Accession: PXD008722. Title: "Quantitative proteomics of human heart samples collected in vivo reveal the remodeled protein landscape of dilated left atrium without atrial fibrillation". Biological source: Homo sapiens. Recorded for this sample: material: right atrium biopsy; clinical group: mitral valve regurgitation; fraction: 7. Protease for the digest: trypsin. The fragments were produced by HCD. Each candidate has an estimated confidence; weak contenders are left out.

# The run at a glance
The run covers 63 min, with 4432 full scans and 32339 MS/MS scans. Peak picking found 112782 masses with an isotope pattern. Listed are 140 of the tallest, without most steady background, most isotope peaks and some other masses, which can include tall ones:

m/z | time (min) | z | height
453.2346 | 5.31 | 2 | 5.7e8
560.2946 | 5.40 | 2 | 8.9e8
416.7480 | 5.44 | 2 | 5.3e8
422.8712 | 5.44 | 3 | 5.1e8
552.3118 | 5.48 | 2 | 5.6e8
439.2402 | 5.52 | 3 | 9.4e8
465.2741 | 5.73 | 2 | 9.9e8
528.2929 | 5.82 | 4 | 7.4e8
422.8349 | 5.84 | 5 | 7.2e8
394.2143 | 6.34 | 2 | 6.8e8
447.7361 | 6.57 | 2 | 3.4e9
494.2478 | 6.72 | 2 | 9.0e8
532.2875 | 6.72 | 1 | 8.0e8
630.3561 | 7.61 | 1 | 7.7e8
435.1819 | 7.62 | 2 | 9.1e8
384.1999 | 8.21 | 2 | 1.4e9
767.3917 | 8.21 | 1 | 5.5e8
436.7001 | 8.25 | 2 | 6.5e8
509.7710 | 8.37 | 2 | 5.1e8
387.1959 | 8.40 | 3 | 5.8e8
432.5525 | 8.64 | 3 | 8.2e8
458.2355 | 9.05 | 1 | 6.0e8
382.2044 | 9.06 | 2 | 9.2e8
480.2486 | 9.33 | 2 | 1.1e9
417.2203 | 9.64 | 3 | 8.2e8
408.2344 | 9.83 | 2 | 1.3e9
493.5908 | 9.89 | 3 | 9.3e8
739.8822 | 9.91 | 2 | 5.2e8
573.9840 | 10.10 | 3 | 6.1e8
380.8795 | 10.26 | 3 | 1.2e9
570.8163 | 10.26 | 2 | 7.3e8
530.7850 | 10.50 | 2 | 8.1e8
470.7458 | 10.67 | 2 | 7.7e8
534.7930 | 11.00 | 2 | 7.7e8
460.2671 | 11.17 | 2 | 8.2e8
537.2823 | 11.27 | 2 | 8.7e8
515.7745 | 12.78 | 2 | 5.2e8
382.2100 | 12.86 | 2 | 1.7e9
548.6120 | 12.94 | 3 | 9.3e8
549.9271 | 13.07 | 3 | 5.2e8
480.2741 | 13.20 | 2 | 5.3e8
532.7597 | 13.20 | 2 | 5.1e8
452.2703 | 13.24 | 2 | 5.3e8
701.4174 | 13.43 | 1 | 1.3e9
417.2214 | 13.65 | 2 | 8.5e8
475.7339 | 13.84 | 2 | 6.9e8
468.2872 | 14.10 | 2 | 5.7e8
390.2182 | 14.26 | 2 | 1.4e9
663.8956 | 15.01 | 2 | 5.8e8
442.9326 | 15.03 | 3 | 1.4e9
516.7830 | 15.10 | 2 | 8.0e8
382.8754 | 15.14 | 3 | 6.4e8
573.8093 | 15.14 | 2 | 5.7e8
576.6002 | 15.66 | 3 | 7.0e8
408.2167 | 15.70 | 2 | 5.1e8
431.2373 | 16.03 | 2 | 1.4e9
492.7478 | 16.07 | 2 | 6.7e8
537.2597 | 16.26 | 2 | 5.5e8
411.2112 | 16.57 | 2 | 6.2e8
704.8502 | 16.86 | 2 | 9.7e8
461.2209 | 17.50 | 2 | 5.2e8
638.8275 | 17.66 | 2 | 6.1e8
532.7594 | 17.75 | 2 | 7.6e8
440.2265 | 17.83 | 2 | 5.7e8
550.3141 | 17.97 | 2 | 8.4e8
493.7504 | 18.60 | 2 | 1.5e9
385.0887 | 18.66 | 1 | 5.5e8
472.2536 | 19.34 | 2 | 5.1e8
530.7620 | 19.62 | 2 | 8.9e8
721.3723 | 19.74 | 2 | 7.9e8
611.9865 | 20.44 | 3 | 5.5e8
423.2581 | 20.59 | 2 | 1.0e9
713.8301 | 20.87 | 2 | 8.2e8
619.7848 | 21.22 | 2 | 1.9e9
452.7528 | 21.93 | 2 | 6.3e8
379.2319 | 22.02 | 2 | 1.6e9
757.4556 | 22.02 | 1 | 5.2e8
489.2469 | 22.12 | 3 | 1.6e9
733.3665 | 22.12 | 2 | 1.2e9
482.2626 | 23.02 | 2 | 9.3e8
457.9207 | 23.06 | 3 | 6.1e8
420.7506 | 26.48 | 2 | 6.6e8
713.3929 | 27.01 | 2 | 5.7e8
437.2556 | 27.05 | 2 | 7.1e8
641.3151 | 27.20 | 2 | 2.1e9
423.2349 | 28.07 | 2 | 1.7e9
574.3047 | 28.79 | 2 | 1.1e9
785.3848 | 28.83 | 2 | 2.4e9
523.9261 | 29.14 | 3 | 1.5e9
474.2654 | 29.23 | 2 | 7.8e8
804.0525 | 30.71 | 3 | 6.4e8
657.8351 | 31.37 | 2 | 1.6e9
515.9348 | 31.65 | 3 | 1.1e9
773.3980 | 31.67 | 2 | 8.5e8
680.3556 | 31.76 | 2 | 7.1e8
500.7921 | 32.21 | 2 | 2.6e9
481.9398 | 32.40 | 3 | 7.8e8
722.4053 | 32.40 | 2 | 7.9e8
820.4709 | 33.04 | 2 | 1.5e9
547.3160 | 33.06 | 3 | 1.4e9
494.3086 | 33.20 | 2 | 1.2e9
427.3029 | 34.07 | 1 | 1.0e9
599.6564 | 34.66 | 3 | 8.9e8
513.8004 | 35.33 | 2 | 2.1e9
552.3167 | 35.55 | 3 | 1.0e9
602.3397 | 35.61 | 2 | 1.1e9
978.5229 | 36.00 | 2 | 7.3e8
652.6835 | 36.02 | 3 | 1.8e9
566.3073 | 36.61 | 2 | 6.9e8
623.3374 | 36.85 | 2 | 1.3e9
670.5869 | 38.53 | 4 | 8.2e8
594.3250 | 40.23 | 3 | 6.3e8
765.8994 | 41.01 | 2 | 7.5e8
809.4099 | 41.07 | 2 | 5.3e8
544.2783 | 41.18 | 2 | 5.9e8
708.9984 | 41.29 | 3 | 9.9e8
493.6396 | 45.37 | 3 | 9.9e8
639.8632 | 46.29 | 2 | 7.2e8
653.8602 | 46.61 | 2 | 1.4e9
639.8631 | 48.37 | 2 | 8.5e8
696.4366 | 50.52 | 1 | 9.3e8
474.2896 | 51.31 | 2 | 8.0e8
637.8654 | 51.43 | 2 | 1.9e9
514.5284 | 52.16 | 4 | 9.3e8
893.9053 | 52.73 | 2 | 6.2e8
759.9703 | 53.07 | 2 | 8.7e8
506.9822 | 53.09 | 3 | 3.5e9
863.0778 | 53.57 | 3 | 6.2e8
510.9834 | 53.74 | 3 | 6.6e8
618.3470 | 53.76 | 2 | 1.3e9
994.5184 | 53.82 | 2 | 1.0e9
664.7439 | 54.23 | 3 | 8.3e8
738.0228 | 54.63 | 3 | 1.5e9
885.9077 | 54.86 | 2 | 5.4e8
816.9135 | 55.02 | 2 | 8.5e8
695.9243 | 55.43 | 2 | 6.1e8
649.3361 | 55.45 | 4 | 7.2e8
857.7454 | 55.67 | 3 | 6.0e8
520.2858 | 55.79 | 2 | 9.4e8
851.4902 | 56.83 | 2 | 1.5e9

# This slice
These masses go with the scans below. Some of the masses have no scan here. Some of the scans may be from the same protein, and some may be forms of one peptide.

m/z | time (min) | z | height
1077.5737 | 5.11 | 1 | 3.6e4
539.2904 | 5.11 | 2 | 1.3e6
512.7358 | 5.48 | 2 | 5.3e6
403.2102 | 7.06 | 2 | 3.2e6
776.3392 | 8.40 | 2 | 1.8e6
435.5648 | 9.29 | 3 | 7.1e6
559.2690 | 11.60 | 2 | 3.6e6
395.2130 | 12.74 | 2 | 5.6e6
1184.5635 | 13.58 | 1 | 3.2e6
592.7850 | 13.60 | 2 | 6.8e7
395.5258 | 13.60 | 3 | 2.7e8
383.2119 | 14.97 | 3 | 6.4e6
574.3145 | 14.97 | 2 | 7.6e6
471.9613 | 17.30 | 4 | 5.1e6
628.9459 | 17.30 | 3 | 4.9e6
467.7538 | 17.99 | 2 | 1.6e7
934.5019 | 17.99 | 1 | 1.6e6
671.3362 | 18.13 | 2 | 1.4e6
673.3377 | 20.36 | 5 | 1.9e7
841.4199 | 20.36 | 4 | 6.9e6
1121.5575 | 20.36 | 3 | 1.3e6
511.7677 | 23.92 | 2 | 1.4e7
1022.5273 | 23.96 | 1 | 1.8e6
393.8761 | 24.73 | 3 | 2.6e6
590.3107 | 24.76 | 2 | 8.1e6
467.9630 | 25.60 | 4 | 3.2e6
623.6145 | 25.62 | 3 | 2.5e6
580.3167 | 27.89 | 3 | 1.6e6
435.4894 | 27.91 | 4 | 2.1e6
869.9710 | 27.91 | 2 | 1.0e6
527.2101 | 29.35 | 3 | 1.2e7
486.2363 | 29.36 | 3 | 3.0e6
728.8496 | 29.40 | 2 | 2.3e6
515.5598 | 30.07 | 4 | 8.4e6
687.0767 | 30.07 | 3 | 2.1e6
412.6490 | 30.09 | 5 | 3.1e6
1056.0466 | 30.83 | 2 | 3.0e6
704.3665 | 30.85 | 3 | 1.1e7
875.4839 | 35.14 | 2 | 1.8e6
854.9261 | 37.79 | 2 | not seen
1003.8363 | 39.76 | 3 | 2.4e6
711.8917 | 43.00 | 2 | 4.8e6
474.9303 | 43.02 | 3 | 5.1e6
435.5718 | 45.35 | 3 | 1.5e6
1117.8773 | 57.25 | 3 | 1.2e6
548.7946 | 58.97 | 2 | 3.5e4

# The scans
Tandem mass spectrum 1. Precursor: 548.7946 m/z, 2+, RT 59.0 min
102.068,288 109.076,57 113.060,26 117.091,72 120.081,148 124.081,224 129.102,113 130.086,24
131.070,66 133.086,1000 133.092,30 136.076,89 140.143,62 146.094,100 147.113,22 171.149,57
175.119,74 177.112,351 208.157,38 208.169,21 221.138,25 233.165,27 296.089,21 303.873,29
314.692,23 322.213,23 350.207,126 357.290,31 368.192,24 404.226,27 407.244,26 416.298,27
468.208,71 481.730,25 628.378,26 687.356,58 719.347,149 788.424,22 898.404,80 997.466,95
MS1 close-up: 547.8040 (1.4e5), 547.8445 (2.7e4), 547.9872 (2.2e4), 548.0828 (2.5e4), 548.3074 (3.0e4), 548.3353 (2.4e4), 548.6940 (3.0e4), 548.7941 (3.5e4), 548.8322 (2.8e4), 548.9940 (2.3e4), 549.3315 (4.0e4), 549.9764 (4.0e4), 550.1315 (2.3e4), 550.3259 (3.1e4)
ID: unknown

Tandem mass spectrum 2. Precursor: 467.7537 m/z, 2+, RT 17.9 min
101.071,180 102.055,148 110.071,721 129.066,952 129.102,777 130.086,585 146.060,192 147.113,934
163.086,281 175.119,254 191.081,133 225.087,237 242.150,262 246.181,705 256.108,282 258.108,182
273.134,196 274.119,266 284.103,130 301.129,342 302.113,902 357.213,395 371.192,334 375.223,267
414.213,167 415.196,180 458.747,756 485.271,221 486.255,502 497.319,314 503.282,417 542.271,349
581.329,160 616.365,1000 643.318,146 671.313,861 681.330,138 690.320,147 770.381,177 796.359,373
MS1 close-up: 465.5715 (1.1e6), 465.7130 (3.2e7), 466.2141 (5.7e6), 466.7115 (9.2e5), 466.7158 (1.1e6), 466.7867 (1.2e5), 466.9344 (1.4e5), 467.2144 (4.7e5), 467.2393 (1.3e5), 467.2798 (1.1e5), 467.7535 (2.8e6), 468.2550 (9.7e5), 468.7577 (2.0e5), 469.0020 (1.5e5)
ID: QW(+3.99)LQEVK
Match confidence: 90%
Protein: Aspartate aminotransferase, mitochondrial (GOT2, P00505)
Assigned peaks: 147.113 (y1) | 246.181 (y2) | 375.223 (y3) | 503.282 (y4) | 616.365 (y5) | 129.102 (y1-H2O) | 130.086 (y1-NH3) | 357.213 (y3-H2O) | 485.271 (y4-H2O) | 486.255 (y4-NH3) | 301.129 (b2-H2O) | 302.113 (b2-NH3) | 414.213 (b3-H2O) | 415.196 (b3-NH3) | 542.271 (b4-H2O) | 671.313 (b5-H2O) | 770.381 (b6-H2O) | 101.071 (a1) | 458.747 (precursor-H2O++) | 242.150 (internal LQ) | 258.108 (internal QE) | 371.192 (internal LQE) | 102.055 (imm. E)

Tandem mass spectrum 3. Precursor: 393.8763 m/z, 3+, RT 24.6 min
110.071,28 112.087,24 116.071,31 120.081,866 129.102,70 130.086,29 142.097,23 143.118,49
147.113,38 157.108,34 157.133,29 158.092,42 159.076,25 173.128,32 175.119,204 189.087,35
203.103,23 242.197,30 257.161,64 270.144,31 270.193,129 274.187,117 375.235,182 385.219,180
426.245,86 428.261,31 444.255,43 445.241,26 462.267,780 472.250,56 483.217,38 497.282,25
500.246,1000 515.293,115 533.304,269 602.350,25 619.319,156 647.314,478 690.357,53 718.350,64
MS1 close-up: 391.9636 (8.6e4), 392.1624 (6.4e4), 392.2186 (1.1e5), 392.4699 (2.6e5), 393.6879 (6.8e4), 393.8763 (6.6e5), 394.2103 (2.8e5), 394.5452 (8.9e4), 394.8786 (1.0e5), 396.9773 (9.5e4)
ID: RLN(+0.98)DFASTVR
Match confidence: 99%
Protein: Cytochrome c oxidase subunit 5A, mitochondrial (COX5A, P20674)
Assigned peaks: 175.119 (y1) | 274.187 (y2) | 375.235 (y3) | 462.267 (y4) | 533.304 (y5) | 270.193 (b2) | 385.219 (b3) | 500.246 (b4) | 647.314 (b5) | 718.350 (b6) | 157.108 (y1-H2O) | 158.092 (y1-NH3) | 257.161 (y2-NH3) | 444.255 (y4-H2O) | 445.241 (y4-NH3) | 515.293 (y5-H2O) | 483.217 (b4-NH3) | 242.197 (a2) | 472.250 (a4) | 619.319 (a5) | 690.357 (a6) | 159.076 (internal AS) | 189.087 (internal ST) | 112.087 (imm. R-NH3) | 120.081 (imm. F)

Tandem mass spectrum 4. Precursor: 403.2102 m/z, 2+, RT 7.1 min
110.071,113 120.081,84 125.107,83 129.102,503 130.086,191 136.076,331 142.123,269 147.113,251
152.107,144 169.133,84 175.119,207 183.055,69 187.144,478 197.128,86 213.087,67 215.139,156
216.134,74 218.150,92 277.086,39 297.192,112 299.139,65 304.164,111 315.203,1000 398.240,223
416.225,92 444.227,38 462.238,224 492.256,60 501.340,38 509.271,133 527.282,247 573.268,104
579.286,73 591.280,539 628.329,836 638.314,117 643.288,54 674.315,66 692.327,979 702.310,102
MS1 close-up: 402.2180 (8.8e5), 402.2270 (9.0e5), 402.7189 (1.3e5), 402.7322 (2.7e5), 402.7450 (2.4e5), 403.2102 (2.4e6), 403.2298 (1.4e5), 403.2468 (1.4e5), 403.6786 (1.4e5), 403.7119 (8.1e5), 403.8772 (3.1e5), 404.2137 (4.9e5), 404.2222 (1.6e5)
ID: LTEM(+15.99)PAK
Match confidence: 99%
Protein: Kelch-like protein 31 (KLHL31, Q9H511)
Assigned peaks: 147.113 (y1) | 218.150 (y2) | 315.203 (y3) | 462.238 (y4) | 591.280 (y5) | 692.327 (y6) | 215.139 (b2) | 129.102 (y1-H2O) | 130.086 (y1-NH3) | 297.192 (y3-H2O) | 398.240 (y4-CH4SO) | 444.227 (y4-H2O) | 527.282 (y5-CH4SO) | 573.268 (y5-H2O) | 628.329 (y6-CH4SO) | 674.315 (y6-H2O) | 197.128 (b2-H2O) | 187.144 (a2) | 277.086 (internal EM(+15.99))

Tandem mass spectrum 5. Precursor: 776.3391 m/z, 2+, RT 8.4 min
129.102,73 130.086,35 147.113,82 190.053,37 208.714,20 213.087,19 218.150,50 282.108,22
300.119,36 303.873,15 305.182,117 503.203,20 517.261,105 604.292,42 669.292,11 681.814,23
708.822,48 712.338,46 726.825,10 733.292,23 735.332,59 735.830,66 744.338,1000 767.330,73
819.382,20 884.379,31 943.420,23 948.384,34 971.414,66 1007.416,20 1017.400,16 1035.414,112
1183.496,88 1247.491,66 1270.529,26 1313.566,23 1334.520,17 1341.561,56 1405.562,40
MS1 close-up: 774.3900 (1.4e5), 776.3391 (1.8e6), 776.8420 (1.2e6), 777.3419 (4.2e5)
ID: (+42.01)-M(+15.99)NTGRDSQSPDSAK
Match confidence: 99%
Protein: Isoform 2 of Sorbin and SH3 domain-containing protein 2 (SORBS2, O94875-2) (or a close relative)
Assigned peaks: 147.113 (y1) | 218.150 (y2) | 305.182 (y3) | 517.261 (y5) | 604.292 (y6) | 819.382 (y8) | 681.814 (y13++) | 190.053 (b1) | 733.292 (b6) | 948.384 (b8) | 1035.414 (b9) | 1247.491 (b11) | 1334.520 (b12) | 1405.562 (b13) | 129.102 (y1-H2O) | 130.086 (y1-NH3) | 669.292 (b6-CH4SO) | 884.379 (b8-CH4SO) | 971.414 (b9-CH4SO) | 1017.400 (b9-H2O) | 1183.496 (b11-CH4SO) | 1270.529 (b12-CH4SO) | 1341.561 (b13-CH4SO) | 1007.416 (a9) | 744.338 (precursor-CH4SO++) | 767.330 (precursor-H2O++) | 282.108 (internal SPD-H2O) | 300.119 (internal SPD)

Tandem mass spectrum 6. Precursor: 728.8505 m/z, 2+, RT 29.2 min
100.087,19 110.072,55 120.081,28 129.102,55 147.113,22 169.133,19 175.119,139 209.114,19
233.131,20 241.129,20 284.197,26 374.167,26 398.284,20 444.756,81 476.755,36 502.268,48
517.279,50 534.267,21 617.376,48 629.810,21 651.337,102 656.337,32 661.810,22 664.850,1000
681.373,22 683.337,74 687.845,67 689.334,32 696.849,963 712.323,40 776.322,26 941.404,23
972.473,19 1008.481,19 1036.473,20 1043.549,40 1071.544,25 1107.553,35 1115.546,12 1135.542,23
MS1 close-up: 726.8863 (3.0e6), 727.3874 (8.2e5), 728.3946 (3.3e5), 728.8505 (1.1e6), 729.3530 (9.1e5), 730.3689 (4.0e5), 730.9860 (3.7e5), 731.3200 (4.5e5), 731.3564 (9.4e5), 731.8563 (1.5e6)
ID: M(+15.99)LEDRDLFVM(+15.99)R
Match confidence: 90%
Protein: Eukaryotic translation initiation factor 3 subunit A (EIF3A, Q14152)
Assigned peaks: 175.119 (y1) | 681.373 (y5) | 476.755 (y7++) | 534.267 (y8++) | 776.322 (b6) | 1036.473 (b8) | 1135.542 (b9) | 617.376 (y5-CH4SO) | 444.756 (y7-CH4SO++) | 502.268 (y8-CH4SO++) | 712.323 (b6-CH4SO) | 972.473 (b8-CH4SO) | 1071.544 (b9-CH4SO) | 233.131 (a2) | 1008.481 (a8) | 1107.553 (a9) | 696.849 (precursor-CH4SO++) | 120.081 (imm. F)

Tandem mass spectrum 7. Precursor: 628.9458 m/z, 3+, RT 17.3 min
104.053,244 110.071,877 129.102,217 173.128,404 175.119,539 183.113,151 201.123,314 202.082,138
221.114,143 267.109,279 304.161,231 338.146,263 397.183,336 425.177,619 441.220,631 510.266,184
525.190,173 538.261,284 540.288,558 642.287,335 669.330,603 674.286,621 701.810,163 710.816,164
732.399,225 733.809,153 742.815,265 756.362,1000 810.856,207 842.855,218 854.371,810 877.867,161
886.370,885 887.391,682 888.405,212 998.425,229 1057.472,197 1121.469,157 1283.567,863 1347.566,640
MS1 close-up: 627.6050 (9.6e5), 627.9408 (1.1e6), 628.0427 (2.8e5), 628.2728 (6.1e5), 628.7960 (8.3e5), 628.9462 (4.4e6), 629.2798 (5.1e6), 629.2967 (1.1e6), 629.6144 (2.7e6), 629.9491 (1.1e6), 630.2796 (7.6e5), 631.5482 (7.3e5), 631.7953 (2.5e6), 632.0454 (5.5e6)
ID: ISAEHPESM(+15.99)MSEVHER
Match confidence: 98%
Protein: Coiled-coil domain-containing protein 141 (CCDC141, Q6ZP82)
Assigned peaks: 175.119 (y1) | 304.161 (y2) | 441.220 (y3) | 221.114 (y3++) | 540.288 (y4) | 669.330 (y5) | 756.362 (y6) | 1121.469 (y9) | 1347.566 (y11) | 674.286 (y11++) | 742.815 (y12++) | 842.855 (y14++) | 886.370 (y15++) | 201.123 (b2) | 538.261 (b5) | 998.425 (b9) | 1057.472 (y9-CH4SO) | 1283.567 (y11-CH4SO) | 642.287 (y11-CH4SO++) | 710.816 (y12-CH4SO++) | 733.809 (y12-H2O++) | 810.856 (y14-CH4SO++) | 854.371 (y15-CH4SO++) | 183.113 (b2-H2O) | 173.128 (a2) | 510.266 (a5) | 267.109 (internal EH) | 338.146 (internal AEH) | 425.177 (internal SAEH) | 104.053 (imm. M) | 110.071 (imm. H)

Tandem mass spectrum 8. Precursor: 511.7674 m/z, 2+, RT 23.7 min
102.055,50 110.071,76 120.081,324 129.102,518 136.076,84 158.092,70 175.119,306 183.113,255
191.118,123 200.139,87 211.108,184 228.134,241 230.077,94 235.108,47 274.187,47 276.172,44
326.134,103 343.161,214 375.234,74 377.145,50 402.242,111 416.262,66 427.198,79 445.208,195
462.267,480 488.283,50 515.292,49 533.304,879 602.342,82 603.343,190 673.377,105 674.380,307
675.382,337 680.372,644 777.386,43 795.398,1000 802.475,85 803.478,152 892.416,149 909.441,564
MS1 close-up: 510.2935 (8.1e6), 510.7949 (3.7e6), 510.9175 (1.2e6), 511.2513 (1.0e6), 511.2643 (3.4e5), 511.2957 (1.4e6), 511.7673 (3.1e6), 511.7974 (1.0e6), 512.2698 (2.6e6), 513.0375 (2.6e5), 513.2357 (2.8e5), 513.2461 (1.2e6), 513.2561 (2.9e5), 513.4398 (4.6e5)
Against scan 3, this peptide measures about 157.09 Da lighter. Recurring here: scan 3's y1, y2, y3, y4 and y5. Shifted by that mass: scan 3's b3 to 228.134 (b2 here), b4 to 343.161 (b3 here).
ID: LNDFASTVR
Match confidence: 99%
Protein: Cytochrome c oxidase subunit 5A, mitochondrial (COX5A, P20674)
Assigned peaks: 175.119 (y1) | 274.187 (y2) | 375.234 (y3) | 462.267 (y4) | 533.304 (y5) | 680.372 (y6) | 795.398 (y7) | 909.441 (y8) | 228.134 (b2) | 343.161 (b3) | 158.092 (y1-NH3) | 515.292 (y5-H2O) | 777.386 (y7-H2O) | 892.416 (y8-NH3) | 211.108 (b2-NH3) | 326.134 (b3-NH3) | 200.139 (a2) | 230.077 (internal ND) | 377.145 (internal NDF) | 120.081 (imm. F)

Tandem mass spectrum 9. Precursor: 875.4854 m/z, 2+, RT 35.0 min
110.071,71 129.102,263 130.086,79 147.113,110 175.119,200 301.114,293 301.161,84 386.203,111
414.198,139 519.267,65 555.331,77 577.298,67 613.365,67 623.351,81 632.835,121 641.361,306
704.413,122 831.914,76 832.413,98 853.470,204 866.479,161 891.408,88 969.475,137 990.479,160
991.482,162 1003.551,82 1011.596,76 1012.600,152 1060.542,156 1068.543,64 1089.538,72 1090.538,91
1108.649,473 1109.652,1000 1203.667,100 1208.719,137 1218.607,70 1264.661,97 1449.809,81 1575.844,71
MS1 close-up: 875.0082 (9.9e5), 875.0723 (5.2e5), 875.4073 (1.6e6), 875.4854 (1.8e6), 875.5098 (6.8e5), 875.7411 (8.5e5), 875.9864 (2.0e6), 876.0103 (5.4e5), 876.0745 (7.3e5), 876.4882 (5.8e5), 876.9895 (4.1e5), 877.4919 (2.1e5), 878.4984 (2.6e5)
ID: SGRFVTVQTISGTGALR
Match confidence: 90%
Protein: Aspartate aminotransferase, mitochondrial (GOT2, P00505)
Assigned peaks: 175.119 (y1) | 1003.551 (y10) | 1203.667 (y12) | 1449.809 (y14) | 301.161 (b3) | 1575.844 (b16) | 866.479 (precursor-H2O++)
Looks chimeric with: GQDIKVPPPLPQFGKK, 2+, precursor 875.01. Ions: 147.113 (y1) | 301.114 (b3) | 414.198 (b4) | 641.361 (b6) | 1011.596 (y9) | 1108.649 (y10)

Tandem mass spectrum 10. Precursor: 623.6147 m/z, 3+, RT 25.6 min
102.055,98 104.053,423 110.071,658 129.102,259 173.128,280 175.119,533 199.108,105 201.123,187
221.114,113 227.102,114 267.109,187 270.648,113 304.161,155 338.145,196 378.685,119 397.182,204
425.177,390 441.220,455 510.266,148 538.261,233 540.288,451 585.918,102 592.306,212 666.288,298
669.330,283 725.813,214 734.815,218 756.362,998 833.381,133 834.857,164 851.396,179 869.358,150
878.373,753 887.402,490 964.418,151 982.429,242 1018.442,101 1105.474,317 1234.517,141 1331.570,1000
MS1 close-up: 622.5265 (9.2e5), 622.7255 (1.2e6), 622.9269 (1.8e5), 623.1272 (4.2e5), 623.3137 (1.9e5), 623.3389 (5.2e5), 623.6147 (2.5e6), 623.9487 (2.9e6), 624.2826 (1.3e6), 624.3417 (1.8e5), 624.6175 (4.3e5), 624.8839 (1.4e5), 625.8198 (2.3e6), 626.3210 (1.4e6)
Relative to scan 7, the neutral mass is about 15.99 Da lighter. Shared peaks include that scan's b5, y1, y2, y3, y3++, y4, y5 and y6. Moved by the same mass, divided by the ion's charge: scan 7's b9 to 982.429, y9 to 1105.474, y11 to 1331.570, y11++ to 666.288, y12++ to 734.815.
ID: ISAEHPESMMSEVHER
Match confidence: 99%
Protein: Coiled-coil domain-containing protein 141 (CCDC141, Q6ZP82)
Assigned peaks: 175.119 (y1) | 304.161 (y2) | 441.220 (y3) | 221.114 (y3++) | 540.288 (y4) | 270.648 (y4++) | 669.330 (y5) | 756.362 (y6) | 378.685 (y6++) | 887.402 (y7) | 1018.442 (y8) | 1105.474 (y9) | 1234.517 (y10) | 1331.570 (y11) | 666.288 (y11++) | 734.815 (y12++) | 834.857 (y14++) | 878.373 (y15++) | 585.918 (y15+++) | 201.123 (b2) | 538.261 (b5) | 851.396 (b8) | 982.429 (b9) | 725.813 (y12-H2O++) | 833.381 (b8-H2O) | 964.418 (b9-H2O) | 173.128 (a2) | 510.266 (a5) | 199.108 (internal PE-CO) | 227.102 (internal PE) | 267.109 (internal EH) | 338.145 (internal AEH) | 425.177 (internal SAEH) | 102.055 (imm. E) | 104.053 (imm. M) | 110.071 (imm. H)

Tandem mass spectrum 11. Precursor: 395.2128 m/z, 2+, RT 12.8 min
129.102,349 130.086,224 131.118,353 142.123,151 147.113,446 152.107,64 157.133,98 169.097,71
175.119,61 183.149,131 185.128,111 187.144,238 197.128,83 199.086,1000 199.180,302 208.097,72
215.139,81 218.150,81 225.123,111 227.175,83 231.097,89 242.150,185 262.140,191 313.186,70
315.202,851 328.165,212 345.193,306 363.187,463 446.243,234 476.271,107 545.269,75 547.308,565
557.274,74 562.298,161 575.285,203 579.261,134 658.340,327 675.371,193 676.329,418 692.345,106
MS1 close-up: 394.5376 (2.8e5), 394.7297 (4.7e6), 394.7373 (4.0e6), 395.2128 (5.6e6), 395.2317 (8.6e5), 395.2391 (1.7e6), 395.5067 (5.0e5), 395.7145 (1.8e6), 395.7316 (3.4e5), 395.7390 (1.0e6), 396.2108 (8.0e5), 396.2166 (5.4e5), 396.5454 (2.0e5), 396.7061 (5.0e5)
Against scan 4, this peptide measures about 15.99 Da lighter. The peaks in common include scan 4's b2, y1, y2 and y3. Shifted by that mass: scan 4's y4 to 446.243, y5 to 575.285, y6 to 676.329.
ID: LTEMPAK
Match confidence: 99%
Protein: Kelch-like protein 31 (KLHL31, Q9H511)
Assigned peaks: 147.113 (y1) | 218.150 (y2) | 315.202 (y3) | 446.243 (y4) | 575.285 (y5) | 676.329 (y6) | 215.139 (b2) | 129.102 (y1-H2O) | 130.086 (y1-NH3) | 557.274 (y5-H2O) | 197.128 (b2-H2O) | 187.144 (a2)

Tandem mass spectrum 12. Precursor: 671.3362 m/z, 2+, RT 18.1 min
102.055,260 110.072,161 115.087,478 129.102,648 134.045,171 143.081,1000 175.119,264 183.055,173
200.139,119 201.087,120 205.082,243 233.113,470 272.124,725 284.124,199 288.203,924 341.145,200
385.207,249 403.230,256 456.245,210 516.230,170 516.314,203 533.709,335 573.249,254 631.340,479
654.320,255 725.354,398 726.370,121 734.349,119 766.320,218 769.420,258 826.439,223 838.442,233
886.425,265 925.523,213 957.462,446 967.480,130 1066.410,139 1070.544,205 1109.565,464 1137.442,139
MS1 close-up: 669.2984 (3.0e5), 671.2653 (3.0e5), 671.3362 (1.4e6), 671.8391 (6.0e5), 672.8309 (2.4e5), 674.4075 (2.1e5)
ID: AAELAKGQGPGEVD
Match confidence: 99%
Protein: NADH dehydrogenase [ubiquinone] 1 beta subcomplex subunit 7 (NDUFB7, P17568)
Assigned peaks: 134.045 (y1) | 233.113 (y2) | 516.230 (y5) | 573.249 (y6) | 886.425 (y9) | 957.462 (y10) | 1070.544 (y11) | 143.081 (b2) | 272.124 (b3) | 385.207 (b4) | 456.245 (b5) | 769.420 (b8) | 826.439 (b9) | 1109.565 (b12) | 115.087 (a2) | 200.139 (internal AK) | 201.087 (internal AE) | 284.124 (internal PGE) | 341.145 (internal GPGE) | 102.055 (imm. E)

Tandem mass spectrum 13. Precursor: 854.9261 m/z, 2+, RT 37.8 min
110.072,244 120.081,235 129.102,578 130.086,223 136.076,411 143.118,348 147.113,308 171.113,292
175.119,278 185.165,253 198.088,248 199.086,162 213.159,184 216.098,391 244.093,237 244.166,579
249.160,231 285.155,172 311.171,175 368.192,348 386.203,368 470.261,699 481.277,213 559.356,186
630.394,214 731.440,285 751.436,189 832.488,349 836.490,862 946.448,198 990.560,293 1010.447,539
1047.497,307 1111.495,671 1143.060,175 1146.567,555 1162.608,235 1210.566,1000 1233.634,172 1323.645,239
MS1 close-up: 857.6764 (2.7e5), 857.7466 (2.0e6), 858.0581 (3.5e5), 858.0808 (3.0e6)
ID: GINTLVTYDM(+31.99)VPEPK
Match confidence: 85%
Protein: Cytochrome c oxidase subunit 5A, mitochondrial (COX5A, P20674)
Assigned peaks: 147.113 (y1) | 244.166 (y2) | 470.261 (y4) | 1010.447 (y8) | 1111.495 (y9) | 1210.566 (y10) | 1323.645 (y11) | 171.113 (b2) | 285.155 (b3) | 386.203 (b4) | 129.102 (y1-H2O) | 130.086 (y1-NH3) | 368.192 (b4-H2O) | 481.277 (b5-H2O) | 143.118 (a2) | 185.165 (internal LV-CO) | 198.088 (internal NT-H2O) | 213.159 (internal LV) | 216.098 (internal NT) | 136.076 (imm. Y)

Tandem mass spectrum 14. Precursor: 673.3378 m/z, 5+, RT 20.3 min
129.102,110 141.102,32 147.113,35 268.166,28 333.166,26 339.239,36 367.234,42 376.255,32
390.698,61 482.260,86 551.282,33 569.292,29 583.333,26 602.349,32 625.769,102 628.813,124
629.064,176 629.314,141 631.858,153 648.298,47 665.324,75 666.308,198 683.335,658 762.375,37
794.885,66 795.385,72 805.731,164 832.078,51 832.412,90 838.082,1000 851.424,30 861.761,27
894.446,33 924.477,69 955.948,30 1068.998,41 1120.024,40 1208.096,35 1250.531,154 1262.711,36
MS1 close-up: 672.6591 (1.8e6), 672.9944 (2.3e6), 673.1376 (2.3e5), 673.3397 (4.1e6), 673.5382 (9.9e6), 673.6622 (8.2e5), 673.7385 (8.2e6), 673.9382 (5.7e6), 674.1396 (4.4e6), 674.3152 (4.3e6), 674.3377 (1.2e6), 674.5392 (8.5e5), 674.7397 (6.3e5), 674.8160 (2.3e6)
ID: PGLVDSNPAPPESQEKKPLKPC(+57.02)C(+57.02)AC(+57.02)PETKK
Match confidence: 90%
Protein: Cytochrome c oxidase copper chaperone (COX17, Q14061)
Assigned peaks: 147.113 (y1) | 376.255 (y3) | 602.349 (y5) | 762.375 (y6) | 1250.531 (y10) | 625.769 (y10++) | 794.885 (y13++) | 1208.096 (y20++) | 805.731 (y20+++) | 838.082 (y21+++) | 861.761 (y22+++) | 268.166 (b3) | 367.234 (b4) | 482.260 (b5) | 569.292 (b6) | 683.335 (b7) | 851.424 (b9) | 129.102 (y1-H2O) | 551.282 (b6-H2O) | 665.324 (b7-H2O) | 666.308 (b7-NH3) | 339.239 (a4) | 795.385 (y13++ iso1)

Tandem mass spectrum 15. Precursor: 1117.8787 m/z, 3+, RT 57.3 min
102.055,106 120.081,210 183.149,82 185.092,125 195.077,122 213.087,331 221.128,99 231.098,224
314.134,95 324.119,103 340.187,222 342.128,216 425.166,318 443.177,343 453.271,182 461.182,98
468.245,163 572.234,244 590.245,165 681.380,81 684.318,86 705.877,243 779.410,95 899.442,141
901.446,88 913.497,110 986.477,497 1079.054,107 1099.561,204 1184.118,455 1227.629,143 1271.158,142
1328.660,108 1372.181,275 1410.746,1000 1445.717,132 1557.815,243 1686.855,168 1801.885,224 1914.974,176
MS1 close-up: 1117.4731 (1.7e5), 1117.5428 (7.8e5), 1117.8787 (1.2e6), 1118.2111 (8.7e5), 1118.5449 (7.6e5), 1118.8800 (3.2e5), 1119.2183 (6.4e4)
ID: ETETFSDSSPIEIIDEFPTLISSKTDSFSK with an M+1 precursor
Match confidence: 99%
Protein: Reticulon-4 (RTN4, Q9NQC3)
Assigned peaks: 468.245 (y4) | 684.318 (y6) | 899.442 (y8) | 986.477 (y9) | 1099.561 (y10) | 1410.746 (y13) | 705.877 (y13++) | 1557.815 (y14) | 779.410 (y14++) | 1686.855 (y15) | 1801.885 (y16) | 901.446 (y16++) | 1914.974 (y17) | 1079.054 (y19++) | 1184.118 (y21++) | 1227.629 (y22++) | 1271.158 (y23++) | 1328.660 (y24++) | 1372.181 (y25++) | 1445.717 (y26++) | 231.098 (b2) | 461.182 (b4) | 213.087 (b2-H2O) | 342.128 (b3-H2O) | 443.177 (b4-H2O) | 590.245 (b5-H2O) | 102.055 (a1) | 185.092 (internal SP) | 340.187 (internal PIE) | 453.271 (internal PIEI) | 681.380 (internal PIEIID) | 120.081 (imm. F)

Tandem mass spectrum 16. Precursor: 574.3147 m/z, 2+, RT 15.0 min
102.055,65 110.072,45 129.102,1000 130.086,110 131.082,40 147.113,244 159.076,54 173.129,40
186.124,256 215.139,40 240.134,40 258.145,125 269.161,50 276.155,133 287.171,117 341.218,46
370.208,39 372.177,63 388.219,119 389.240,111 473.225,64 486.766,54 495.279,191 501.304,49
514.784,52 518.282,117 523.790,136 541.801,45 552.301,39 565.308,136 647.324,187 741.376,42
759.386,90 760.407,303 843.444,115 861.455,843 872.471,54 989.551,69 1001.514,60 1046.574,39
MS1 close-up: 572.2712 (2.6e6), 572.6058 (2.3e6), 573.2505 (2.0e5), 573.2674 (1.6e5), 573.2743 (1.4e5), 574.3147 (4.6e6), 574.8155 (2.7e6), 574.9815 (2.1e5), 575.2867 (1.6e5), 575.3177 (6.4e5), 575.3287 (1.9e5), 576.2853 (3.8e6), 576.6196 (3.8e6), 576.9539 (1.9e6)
ID: TGKTIEELEK
Match confidence: 99%
Protein: Glycerol-3-phosphate dehydrogenase 1-like protein (GPD1L, Q8N335)
Assigned peaks: 147.113 (y1) | 276.155 (y2) | 389.240 (y3) | 518.282 (y4) | 647.324 (y5) | 760.407 (y6) | 861.455 (y7) | 989.551 (y8) | 495.279 (y8++) | 1046.574 (y9) | 523.790 (y9++) | 159.076 (b2) | 287.171 (b3) | 388.219 (b4) | 501.304 (b5) | 759.386 (b7) | 872.471 (b8) | 1001.514 (b9) | 129.102 (y1-H2O) | 130.086 (y1-NH3) | 258.145 (y2-H2O) | 843.444 (y7-H2O) | 486.766 (y8-NH3++) | 514.784 (y9-H2O++) | 269.161 (b3-H2O) | 370.208 (b4-H2O) | 741.376 (b7-H2O) | 131.082 (a2) | 565.308 (precursor-H2O++) | 186.124 (internal GK) | 215.139 (internal TI) | 372.177 (internal IEE) | 473.225 (internal TIEE) | 102.055 (imm. E)

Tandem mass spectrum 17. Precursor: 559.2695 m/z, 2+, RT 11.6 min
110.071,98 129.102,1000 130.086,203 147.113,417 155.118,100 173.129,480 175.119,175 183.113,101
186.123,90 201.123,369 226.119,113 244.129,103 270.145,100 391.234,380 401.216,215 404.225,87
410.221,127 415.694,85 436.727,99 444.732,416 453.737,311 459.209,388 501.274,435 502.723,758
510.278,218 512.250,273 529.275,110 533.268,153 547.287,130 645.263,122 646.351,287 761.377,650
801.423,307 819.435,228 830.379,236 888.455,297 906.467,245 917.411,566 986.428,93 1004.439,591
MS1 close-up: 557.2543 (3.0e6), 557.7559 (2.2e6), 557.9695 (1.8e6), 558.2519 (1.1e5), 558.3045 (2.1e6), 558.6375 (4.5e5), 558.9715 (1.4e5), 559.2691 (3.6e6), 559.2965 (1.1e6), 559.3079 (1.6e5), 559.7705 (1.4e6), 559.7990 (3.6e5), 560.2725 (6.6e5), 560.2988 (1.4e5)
ID: ISSGKSS(+79.97)PFK
Match confidence: 70%
Next best: ISSGKS(+79.97)SPFK 30%
Protein: Caveolae-associated protein 2 (CAVIN2, O95810)
Assigned peaks for the first candidate: 147.113 (y1) | 391.234 (y3) | 645.263 (y5) | 830.379 (y7) | 415.694 (y7++) | 917.411 (y8) | 459.209 (y8++) | 1004.439 (y9) | 502.723 (y9++) | 201.123 (b2) | 129.102 (y1-H2O) | 130.086 (y1-NH3) | 547.287 (y5-H3PO4) | 819.435 (y8-H3PO4) | 410.221 (y8-H3PO4++) | 906.467 (y9-H3PO4) | 986.428 (y9-H2O) | 453.737 (y9-H3PO4++) | 183.113 (b2-H2O) | 270.145 (b3-H2O) | 173.129 (a2) | 510.278 (precursor-H3PO4++) | 186.123 (internal GK)

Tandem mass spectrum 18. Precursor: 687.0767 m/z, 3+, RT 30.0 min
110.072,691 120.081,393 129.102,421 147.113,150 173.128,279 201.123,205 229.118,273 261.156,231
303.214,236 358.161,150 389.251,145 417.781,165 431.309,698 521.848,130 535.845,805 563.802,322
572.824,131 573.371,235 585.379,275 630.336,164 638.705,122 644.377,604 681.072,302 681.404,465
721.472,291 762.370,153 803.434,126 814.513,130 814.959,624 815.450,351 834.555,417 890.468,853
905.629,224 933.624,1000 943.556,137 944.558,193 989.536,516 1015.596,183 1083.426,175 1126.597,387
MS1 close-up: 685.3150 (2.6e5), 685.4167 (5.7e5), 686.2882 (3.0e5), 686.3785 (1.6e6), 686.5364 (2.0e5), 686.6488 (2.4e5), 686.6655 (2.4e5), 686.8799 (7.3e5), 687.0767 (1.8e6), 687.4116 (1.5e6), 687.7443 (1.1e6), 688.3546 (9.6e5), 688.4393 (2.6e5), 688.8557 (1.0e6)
ID: RPLILQLVHVSQEDKRK
Match confidence: 99%
Protein: Dynamin-1-like protein (DNM1L, O00429)
Assigned peaks: 147.113 (y1) | 303.214 (y2) | 431.309 (y3) | 803.434 (y6) | 890.468 (y7) | 989.536 (y8) | 1126.597 (y9) | 563.802 (y9++) | 721.472 (b6) | 834.555 (b7) | 417.781 (b7++) | 933.624 (b8) | 535.845 (b9++) | 585.379 (b10++) | 814.959 (b14++) | 129.102 (y1-H2O) | 905.629 (a8) | 681.072 (precursor-H2O+++) | 681.404 (precursor-NH3+++) | 110.072 (imm. H)
Looks chimeric with: LDEAEQLALKGGK, 2+, precursor 686.38. Ions: 229.118 (b2) | 261.156 (y3) | 358.161 (b3) | 389.251 (y4) | 573.371 (y6) | 814.513 (y8) | 943.556 (y9)

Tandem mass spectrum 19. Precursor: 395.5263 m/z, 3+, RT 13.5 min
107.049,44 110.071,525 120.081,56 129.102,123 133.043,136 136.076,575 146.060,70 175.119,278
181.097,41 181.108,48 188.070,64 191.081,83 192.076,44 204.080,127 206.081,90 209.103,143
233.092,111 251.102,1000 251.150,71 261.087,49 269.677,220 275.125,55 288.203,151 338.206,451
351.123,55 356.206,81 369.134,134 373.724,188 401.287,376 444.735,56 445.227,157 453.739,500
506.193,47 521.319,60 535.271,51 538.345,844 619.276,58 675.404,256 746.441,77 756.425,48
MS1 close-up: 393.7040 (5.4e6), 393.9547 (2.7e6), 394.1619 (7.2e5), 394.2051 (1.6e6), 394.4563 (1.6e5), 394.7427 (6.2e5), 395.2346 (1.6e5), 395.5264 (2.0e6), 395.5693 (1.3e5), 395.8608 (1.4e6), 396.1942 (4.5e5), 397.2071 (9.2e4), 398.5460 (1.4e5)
ID: DYC(+57.02)AHHLIR
Match confidence: 99%
Protein: NADH dehydrogenase [ubiquinone] 1 beta subcomplex subunit 7 (NDUFB7, P17568)
Assigned peaks: 175.119 (y1) | 288.203 (y2) | 401.287 (y3) | 538.345 (y4) | 269.677 (y4++) | 675.404 (y5) | 338.206 (y5++) | 746.441 (y6) | 373.724 (y6++) | 453.739 (y7++) | 535.271 (y8++) | 521.319 (y4-NH3) | 445.227 (y7-NH3++) | 261.087 (b2-H2O) | 251.102 (a2) | 181.108 (internal AH-CO) | 209.103 (internal AH) | 251.150 (internal HL) | 275.125 (internal HH) | 369.134 (internal C(+57.02)AH) | 506.193 (internal C(+57.02)AHH) | 110.071 (imm. H) | 133.043 (imm. C(cam)) | 136.076 (imm. Y)

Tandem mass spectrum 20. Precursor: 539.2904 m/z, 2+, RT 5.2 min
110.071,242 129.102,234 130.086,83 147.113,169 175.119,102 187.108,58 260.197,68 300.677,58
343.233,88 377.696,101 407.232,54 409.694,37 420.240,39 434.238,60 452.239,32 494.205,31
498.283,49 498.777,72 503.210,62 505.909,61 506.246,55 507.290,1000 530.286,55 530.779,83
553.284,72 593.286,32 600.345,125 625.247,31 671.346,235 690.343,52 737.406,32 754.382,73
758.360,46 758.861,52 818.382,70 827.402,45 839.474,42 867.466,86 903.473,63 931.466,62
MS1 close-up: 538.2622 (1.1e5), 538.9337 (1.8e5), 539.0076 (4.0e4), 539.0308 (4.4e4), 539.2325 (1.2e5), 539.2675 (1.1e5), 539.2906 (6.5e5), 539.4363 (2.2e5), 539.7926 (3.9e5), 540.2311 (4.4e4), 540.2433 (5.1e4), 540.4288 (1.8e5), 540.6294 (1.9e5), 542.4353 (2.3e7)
ID: RKEAADM(+15.99)LK
Match confidence: 99%
Protein: Dynamin-1-like protein (DNM1L, O00429)
Assigned peaks: 147.113 (y1) | 260.197 (y2) | 407.232 (y3) | 671.346 (b6) | 818.382 (b7) | 409.694 (b7++) | 931.466 (b8) | 129.102 (y1-H2O) | 130.086 (y1-NH3) | 343.233 (y3-CH4SO) | 754.382 (b7-CH4SO) | 867.466 (b8-CH4SO) | 903.473 (a8) | 507.290 (precursor-CH4SO++) | 530.286 (precursor-H2O++) | 530.779 (precursor-NH3++)

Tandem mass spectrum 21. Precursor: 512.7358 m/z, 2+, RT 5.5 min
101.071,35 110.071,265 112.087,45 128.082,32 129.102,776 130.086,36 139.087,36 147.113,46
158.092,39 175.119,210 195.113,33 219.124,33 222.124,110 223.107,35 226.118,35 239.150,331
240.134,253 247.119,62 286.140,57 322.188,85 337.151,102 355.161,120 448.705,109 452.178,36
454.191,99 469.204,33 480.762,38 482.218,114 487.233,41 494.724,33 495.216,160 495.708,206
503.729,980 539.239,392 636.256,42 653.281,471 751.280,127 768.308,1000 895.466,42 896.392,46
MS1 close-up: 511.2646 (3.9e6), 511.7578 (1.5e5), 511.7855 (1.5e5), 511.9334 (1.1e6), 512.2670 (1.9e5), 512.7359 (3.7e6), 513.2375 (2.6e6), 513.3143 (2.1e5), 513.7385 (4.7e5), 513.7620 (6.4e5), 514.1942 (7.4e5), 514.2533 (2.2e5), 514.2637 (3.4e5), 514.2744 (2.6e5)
ID: QKDNGC(+57.02)FR
Match confidence: 99%
Protein: Alpha-2-macroglobulin (A2M, P01023) (or a close relative)
Assigned peaks: 175.119 (y1) | 322.188 (y2) | 482.218 (y3) | 539.239 (y4) | 653.281 (y5) | 768.308 (y6) | 448.705 (y7++) | 158.092 (y1-NH3) | 636.256 (y5-NH3) | 751.280 (y6-NH3) | 239.150 (b2-H2O) | 240.134 (b2-NH3) | 355.161 (b3-NH3) | 469.204 (b4-NH3) | 101.071 (a1) | 503.729 (precursor-H2O++) | 112.087 (imm. R-NH3)

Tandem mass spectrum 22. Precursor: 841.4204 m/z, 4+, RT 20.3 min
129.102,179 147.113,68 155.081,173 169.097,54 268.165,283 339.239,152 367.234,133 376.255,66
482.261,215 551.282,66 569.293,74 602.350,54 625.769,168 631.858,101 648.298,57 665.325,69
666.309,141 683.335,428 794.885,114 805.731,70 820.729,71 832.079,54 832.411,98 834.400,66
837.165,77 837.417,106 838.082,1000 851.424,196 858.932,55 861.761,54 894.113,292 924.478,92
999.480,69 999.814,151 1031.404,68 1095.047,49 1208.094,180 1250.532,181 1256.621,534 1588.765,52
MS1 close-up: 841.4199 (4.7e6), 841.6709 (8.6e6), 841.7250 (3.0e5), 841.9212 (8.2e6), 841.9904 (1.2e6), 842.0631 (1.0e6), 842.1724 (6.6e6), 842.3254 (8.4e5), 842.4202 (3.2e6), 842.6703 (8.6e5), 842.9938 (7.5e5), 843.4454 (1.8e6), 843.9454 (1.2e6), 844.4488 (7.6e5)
Same neutral mass as scan 14, at another charge and at about the same time. The peaks in common include that scan's y5, y10, y10++, y13++, y20++, y20+++, y21+++ and y22+++.
ID: PGLVDSNPAPPESQEKKPLKPC(+57.02)C(+57.02)AC(+57.02)PETKK
Match confidence: 99%
Protein: Cytochrome c oxidase copper chaperone (COX17, Q14061)
Assigned peaks: 147.113 (y1) | 376.255 (y3) | 602.350 (y5) | 1250.532 (y10) | 625.769 (y10++) | 1588.765 (y13) | 794.885 (y13++) | 858.932 (y14++) | 1095.047 (y18++) | 1208.094 (y20++) | 805.731 (y20+++) | 1256.621 (y21++) | 838.082 (y21+++) | 861.761 (y22+++) | 894.113 (y23+++) | 999.480 (y26+++) | 155.081 (b2) | 268.165 (b3) | 367.234 (b4) | 482.261 (b5) | 569.293 (b6) | 683.335 (b7) | 851.424 (b9) | 129.102 (y1-H2O) | 551.282 (b6-H2O) | 665.325 (b7-H2O) | 666.309 (b7-NH3) | 834.400 (b9-NH3) | 339.239 (a4) | 837.165 (precursor-NH3++++) | 169.097 (internal PA) | 837.417 (precursor-NH3++++ iso1) | 999.814 (y26+++ iso1)

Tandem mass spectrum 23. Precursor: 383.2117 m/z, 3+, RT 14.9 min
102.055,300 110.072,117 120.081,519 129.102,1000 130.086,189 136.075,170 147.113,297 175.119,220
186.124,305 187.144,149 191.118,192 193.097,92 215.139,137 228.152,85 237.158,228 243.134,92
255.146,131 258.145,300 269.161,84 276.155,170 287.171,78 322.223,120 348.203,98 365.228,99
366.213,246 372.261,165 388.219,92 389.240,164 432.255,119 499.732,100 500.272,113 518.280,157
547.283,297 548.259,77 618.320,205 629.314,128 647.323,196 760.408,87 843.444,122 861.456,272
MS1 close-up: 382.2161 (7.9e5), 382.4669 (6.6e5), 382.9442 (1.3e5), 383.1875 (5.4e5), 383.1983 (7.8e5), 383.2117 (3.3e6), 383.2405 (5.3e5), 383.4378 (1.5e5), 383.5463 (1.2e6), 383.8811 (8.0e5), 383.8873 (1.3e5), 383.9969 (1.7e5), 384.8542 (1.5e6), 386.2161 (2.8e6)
The same neutral mass as scan 16, at another charge and at about the same time. Shared peaks include scan 16's b4, y1, y2, y3, y4, y5, y6 and y7.
ID: TGKTIEELEK
Match confidence: 99%
Protein: Glycerol-3-phosphate dehydrogenase 1-like protein (GPD1L, Q8N335)
Assigned peaks: 147.113 (y1) | 276.155 (y2) | 389.240 (y3) | 518.280 (y4) | 647.323 (y5) | 760.408 (y6) | 861.456 (y7) | 287.171 (b3) | 388.219 (b4) | 129.102 (y1-H2O) | 130.086 (y1-NH3) | 258.145 (y2-H2O) | 500.272 (y4-H2O) | 629.314 (y5-H2O) | 843.444 (y7-H2O) | 269.161 (b3-H2O) | 102.055 (imm. E)

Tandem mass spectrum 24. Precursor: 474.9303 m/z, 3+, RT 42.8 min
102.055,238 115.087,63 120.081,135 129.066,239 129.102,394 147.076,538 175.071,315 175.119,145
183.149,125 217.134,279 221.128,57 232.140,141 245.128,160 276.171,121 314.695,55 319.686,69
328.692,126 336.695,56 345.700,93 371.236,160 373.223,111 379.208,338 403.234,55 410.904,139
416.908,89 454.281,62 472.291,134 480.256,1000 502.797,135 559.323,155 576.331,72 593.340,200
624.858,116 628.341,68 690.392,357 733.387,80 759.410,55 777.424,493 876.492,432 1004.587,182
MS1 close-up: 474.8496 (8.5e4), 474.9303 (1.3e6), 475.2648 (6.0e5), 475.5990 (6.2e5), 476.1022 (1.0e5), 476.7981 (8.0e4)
ID: SSPFKVSPLTFGR
Match confidence: 99%
Protein: Caveolae-associated protein 2 (CAVIN2, O95810)
Assigned peaks: 175.119 (y1) | 232.140 (y2) | 379.208 (y3) | 480.256 (y4) | 593.340 (y5) | 690.392 (y6) | 345.700 (y6++) | 777.424 (y7) | 876.492 (y8) | 1004.587 (y9) | 502.797 (y9++) | 576.331 (y10++) | 624.858 (y11++) | 416.908 (y11+++) | 175.071 (b2) | 733.387 (b7) | 336.695 (y6-H2O++) | 759.410 (y7-H2O) | 628.341 (b6-H2O) | 147.076 (a2) | 217.134 (internal PF-CO) | 245.128 (internal PF) | 276.171 (internal FK) | 373.223 (internal PFK) | 472.291 (internal PFKV) | 559.323 (internal PFKVS) | 120.081 (imm. F)

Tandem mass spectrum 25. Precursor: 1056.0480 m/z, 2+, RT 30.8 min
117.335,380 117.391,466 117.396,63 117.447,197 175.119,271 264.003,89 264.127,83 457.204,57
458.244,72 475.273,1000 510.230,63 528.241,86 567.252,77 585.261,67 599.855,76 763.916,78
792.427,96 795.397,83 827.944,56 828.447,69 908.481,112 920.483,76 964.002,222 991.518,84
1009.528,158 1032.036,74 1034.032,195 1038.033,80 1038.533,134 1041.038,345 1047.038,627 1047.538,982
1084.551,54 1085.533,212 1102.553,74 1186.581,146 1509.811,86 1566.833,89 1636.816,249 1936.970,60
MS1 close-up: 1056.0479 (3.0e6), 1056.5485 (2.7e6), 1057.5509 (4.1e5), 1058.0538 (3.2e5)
ID: SPSGGAAGPLLTPSQSLDGSRR
Match confidence: 90%
Protein: BTB/POZ domain-containing protein KCTD12 (KCTD12, Q96CX2)
Assigned peaks: 175.119 (y1) | 475.273 (y4) | 1102.553 (y10) | 763.916 (y14++) | 792.427 (y15++) | 827.944 (y16++) | 920.483 (y19++) | 964.002 (y20++) | 457.204 (b6) | 528.241 (b7) | 585.261 (b8) | 795.397 (b10) | 908.481 (b11) | 1009.528 (b12) | 1636.816 (b18) | 1936.970 (b21) | 458.244 (y4-NH3) | 1084.551 (y10-H2O) | 1085.533 (y10-NH3) | 1186.581 (y11-NH3) | 1509.811 (y14-NH3) | 1566.833 (y15-NH3) | 510.230 (b7-H2O) | 567.252 (b8-H2O) | 991.518 (b12-H2O) | 1047.038 (precursor-H2O++) | 1047.538 (precursor-NH3++) | 828.447 (y16++ iso1)

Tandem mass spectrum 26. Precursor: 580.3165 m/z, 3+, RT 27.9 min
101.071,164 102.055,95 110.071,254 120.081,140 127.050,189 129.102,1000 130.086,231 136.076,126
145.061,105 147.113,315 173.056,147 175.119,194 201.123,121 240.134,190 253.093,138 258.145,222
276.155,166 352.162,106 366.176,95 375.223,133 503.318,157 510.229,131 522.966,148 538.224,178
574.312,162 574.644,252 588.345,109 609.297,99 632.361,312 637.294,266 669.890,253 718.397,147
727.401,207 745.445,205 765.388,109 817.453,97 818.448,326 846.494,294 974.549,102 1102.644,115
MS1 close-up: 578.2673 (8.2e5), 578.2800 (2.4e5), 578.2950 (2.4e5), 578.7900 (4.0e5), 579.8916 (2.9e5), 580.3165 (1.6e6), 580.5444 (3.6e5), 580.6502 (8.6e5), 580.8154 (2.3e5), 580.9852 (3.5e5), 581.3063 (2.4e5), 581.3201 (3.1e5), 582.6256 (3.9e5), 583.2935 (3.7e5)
ID: GDIDHVKQTLEKVEK
Match confidence: 99%
Protein: Leucine-rich PPR motif-containing protein, mitochondrial (LRPPRC, P42704)
Assigned peaks: 147.113 (y1) | 276.155 (y2) | 375.223 (y3) | 503.318 (y4) | 632.361 (y5) | 745.445 (y6) | 846.494 (y7) | 974.549 (y8) | 1102.644 (y9) | 669.890 (y11++) | 727.401 (y12++) | 522.966 (y13+++) | 173.056 (b2) | 538.224 (b5) | 637.294 (b6) | 765.388 (b7) | 129.102 (y1-H2O) | 130.086 (y1-NH3) | 718.397 (y12-H2O++) | 145.061 (a2) | 258.145 (a3) | 510.229 (a5) | 609.297 (a6) | 574.312 (precursor-H2O+++) | 574.644 (precursor-NH3+++) | 253.093 (internal DH) | 352.162 (internal DHV) | 366.176 (internal IDH) | 101.071 (imm. Q) | 102.055 (imm. E) | 110.071 (imm. H)

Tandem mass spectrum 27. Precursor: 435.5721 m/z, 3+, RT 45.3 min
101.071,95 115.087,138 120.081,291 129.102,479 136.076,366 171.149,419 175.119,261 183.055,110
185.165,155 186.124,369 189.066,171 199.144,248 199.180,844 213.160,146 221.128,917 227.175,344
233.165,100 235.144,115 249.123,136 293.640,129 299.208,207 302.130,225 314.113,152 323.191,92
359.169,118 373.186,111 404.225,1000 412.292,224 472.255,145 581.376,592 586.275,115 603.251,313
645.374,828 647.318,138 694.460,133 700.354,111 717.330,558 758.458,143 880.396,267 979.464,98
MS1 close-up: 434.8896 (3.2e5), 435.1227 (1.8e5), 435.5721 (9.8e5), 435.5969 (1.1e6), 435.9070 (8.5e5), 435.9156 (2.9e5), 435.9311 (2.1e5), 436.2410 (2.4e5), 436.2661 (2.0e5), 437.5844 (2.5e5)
ID: unassigned

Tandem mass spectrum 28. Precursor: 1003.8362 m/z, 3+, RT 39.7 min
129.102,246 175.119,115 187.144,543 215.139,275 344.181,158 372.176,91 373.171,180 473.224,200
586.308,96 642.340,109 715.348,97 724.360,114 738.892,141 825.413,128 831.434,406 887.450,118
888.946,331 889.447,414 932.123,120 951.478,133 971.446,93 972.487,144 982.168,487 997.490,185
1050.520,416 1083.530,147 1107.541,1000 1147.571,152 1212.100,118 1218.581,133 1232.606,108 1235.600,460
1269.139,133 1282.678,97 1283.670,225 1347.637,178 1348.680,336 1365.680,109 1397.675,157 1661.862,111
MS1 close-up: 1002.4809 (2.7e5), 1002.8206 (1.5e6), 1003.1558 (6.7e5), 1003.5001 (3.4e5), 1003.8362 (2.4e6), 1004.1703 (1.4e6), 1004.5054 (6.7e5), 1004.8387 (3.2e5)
ID: TIEELEKEM(+15.99)LN(+0.98)GQKLQGPQTSAEVYR with an M+1 precursor
Match confidence: 90%
Protein: Glycerol-3-phosphate dehydrogenase 1-like protein (GPD1L, Q8N335)
Assigned peaks: 175.119 (y1) | 724.360 (y6) | 825.413 (y7) | 1050.520 (y9) | 1107.541 (y10) | 1235.600 (y11) | 1348.680 (y12) | 738.892 (y13++) | 1661.862 (y15) | 831.434 (y15++) | 888.946 (y16++) | 1083.530 (y19++) | 1147.571 (y20++) | 1212.100 (y21++) | 1397.675 (y24++) | 932.123 (y24+++) | 215.139 (b2) | 344.181 (b3) | 473.224 (b4) | 586.308 (b5) | 715.348 (b6) | 972.487 (b8) | 1232.606 (b10) | 1347.637 (b11) | 887.450 (b15++) | 951.478 (b16++) | 1218.581 (y11-NH3) | 1365.680 (y24-CH4SO++) | 187.144 (a2) | 982.168 (precursor-CH4SO+++) | 997.490 (precursor-H2O+++) | 372.176 (internal IEE) | 889.447 (y16++ iso1)

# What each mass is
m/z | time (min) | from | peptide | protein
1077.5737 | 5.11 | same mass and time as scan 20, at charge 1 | RKEAADM(+15.99)LK | DNM1L
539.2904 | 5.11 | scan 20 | RKEAADM(+15.99)LK | DNM1L
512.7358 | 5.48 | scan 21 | QKDNGC(+57.02)FR | A2M (or a close relative)
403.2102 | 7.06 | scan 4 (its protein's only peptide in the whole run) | LTEM(+15.99)PAK | KLHL31 (rests on one peptide)
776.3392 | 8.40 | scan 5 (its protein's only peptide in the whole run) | (+42.01)-M(+15.99)NTGRDSQSPDSAK | SORBS2 (or a close relative) (rests on one peptide)
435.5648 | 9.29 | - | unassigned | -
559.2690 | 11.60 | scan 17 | ISSGKSS(+79.97)PFK (site uncertain) | CAVIN2
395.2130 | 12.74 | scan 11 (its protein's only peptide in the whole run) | LTEMPAK | KLHL31 (rests on one peptide)
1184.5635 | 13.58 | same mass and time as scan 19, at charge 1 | DYC(+57.02)AHHLIR | NDUFB7
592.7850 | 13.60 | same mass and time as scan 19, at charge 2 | DYC(+57.02)AHHLIR | NDUFB7
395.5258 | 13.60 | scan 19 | DYC(+57.02)AHHLIR | NDUFB7
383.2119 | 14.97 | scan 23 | TGKTIEELEK | GPD1L
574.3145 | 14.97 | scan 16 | TGKTIEELEK | GPD1L
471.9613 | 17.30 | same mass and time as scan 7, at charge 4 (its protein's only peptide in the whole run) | ISAEHPESM(+15.99)MSEVHER | CCDC141 (rests on one peptide)
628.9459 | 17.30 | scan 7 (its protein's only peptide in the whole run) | ISAEHPESM(+15.99)MSEVHER | CCDC141 (rests on one peptide)
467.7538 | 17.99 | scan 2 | QW(+3.99)LQEVK | GOT2
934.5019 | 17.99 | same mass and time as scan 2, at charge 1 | QW(+3.99)LQEVK | GOT2
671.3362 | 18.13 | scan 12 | AAELAKGQGPGEVD | NDUFB7
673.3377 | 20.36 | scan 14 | PGLVDSNPAPPESQEKKPLKPC(+57.02)C(+57.02)AC(+57.02)PETKK | COX17
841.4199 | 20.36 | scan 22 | PGLVDSNPAPPESQEKKPLKPC(+57.02)C(+57.02)AC(+57.02)PETKK | COX17
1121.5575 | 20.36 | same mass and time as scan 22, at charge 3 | PGLVDSNPAPPESQEKKPLKPC(+57.02)C(+57.02)AC(+57.02)PETKK | COX17
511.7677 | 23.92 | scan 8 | LNDFASTVR | COX5A
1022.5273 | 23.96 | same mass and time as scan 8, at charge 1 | LNDFASTVR | COX5A
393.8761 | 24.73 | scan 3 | RLN(+0.98)DFASTVR | COX5A
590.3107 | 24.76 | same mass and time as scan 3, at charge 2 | RLN(+0.98)DFASTVR | COX5A
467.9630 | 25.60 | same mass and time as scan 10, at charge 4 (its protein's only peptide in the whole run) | ISAEHPESMMSEVHER | CCDC141 (rests on one peptide)
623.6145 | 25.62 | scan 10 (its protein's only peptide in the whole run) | ISAEHPESMMSEVHER | CCDC141 (rests on one peptide)
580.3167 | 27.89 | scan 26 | GDIDHVKQTLEKVEK | LRPPRC
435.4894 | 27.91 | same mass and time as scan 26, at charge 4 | GDIDHVKQTLEKVEK | LRPPRC
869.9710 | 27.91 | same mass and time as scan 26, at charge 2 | GDIDHVKQTLEKVEK | LRPPRC
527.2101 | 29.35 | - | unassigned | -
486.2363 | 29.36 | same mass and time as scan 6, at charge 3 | M(+15.99)LEDRDLFVM(+15.99)R | EIF3A
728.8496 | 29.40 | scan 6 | M(+15.99)LEDRDLFVM(+15.99)R | EIF3A
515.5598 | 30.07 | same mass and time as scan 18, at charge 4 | RPLILQLVHVSQEDKRK | DNM1L
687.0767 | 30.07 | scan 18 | RPLILQLVHVSQEDKRK | DNM1L
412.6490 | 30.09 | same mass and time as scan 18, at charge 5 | RPLILQLVHVSQEDKRK | DNM1L
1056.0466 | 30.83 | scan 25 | SPSGGAAGPLLTPSQSLDGSRR | KCTD12
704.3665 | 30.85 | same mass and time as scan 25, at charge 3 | SPSGGAAGPLLTPSQSLDGSRR | KCTD12
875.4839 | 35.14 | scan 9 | SGRFVTVQTISGTGALR | GOT2
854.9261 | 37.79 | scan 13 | GINTLVTYDM(+31.99)VPEPK | COX5A
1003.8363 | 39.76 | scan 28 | TIEELEKEM(+15.99)LN(+0.98)GQKLQGPQTSAEVYR with an M+1 precursor | GPD1L
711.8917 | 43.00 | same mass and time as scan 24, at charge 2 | SSPFKVSPLTFGR | CAVIN2
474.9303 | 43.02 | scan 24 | SSPFKVSPLTFGR | CAVIN2
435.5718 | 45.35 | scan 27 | unassigned | -
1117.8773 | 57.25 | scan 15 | ETETFSDSSPIEIIDEFPTLISSKTDSFSK with an M+1 precursor | RTN4
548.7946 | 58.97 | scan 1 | unassigned | -

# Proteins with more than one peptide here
- Scans 2 and 9: 2 peptides of Aspartate aminotransferase, mitochondrial (GOT2, P00505). These scans cover residues 123-139 and 339-345 of its 430 residues.
- Scans 3, 8 and 13: 3 peptides of Cytochrome c oxidase subunit 5A, mitochondrial (COX5A, P20674). These scans cover residues 73-87 and 98-107 of its 150 residues.
- Scans 12 and 19: 2 peptides of NADH dehydrogenase [ubiquinone] 1 beta subcomplex subunit 7 (NDUFB7, P17568). These scans cover residues 57-65 and 119-132 of its 137 residues.
- Scans 16, 23 and 28: 2 peptides of Glycerol-3-phosphate dehydrogenase 1-like protein (GPD1L, Q8N335). These scans cover residues 282-310 of its 351 residues.
- Scans 17 and 24: 2 peptides of Caveolae-associated protein 2 (CAVIN2, O95810). These scans cover residues 282-299 of its 425 residues.
- Scans 18 and 20: 2 peptides of Dynamin-1-like protein (DNM1L, O00429). These scans cover residues 61-77 and 710-718 of its 736 residues.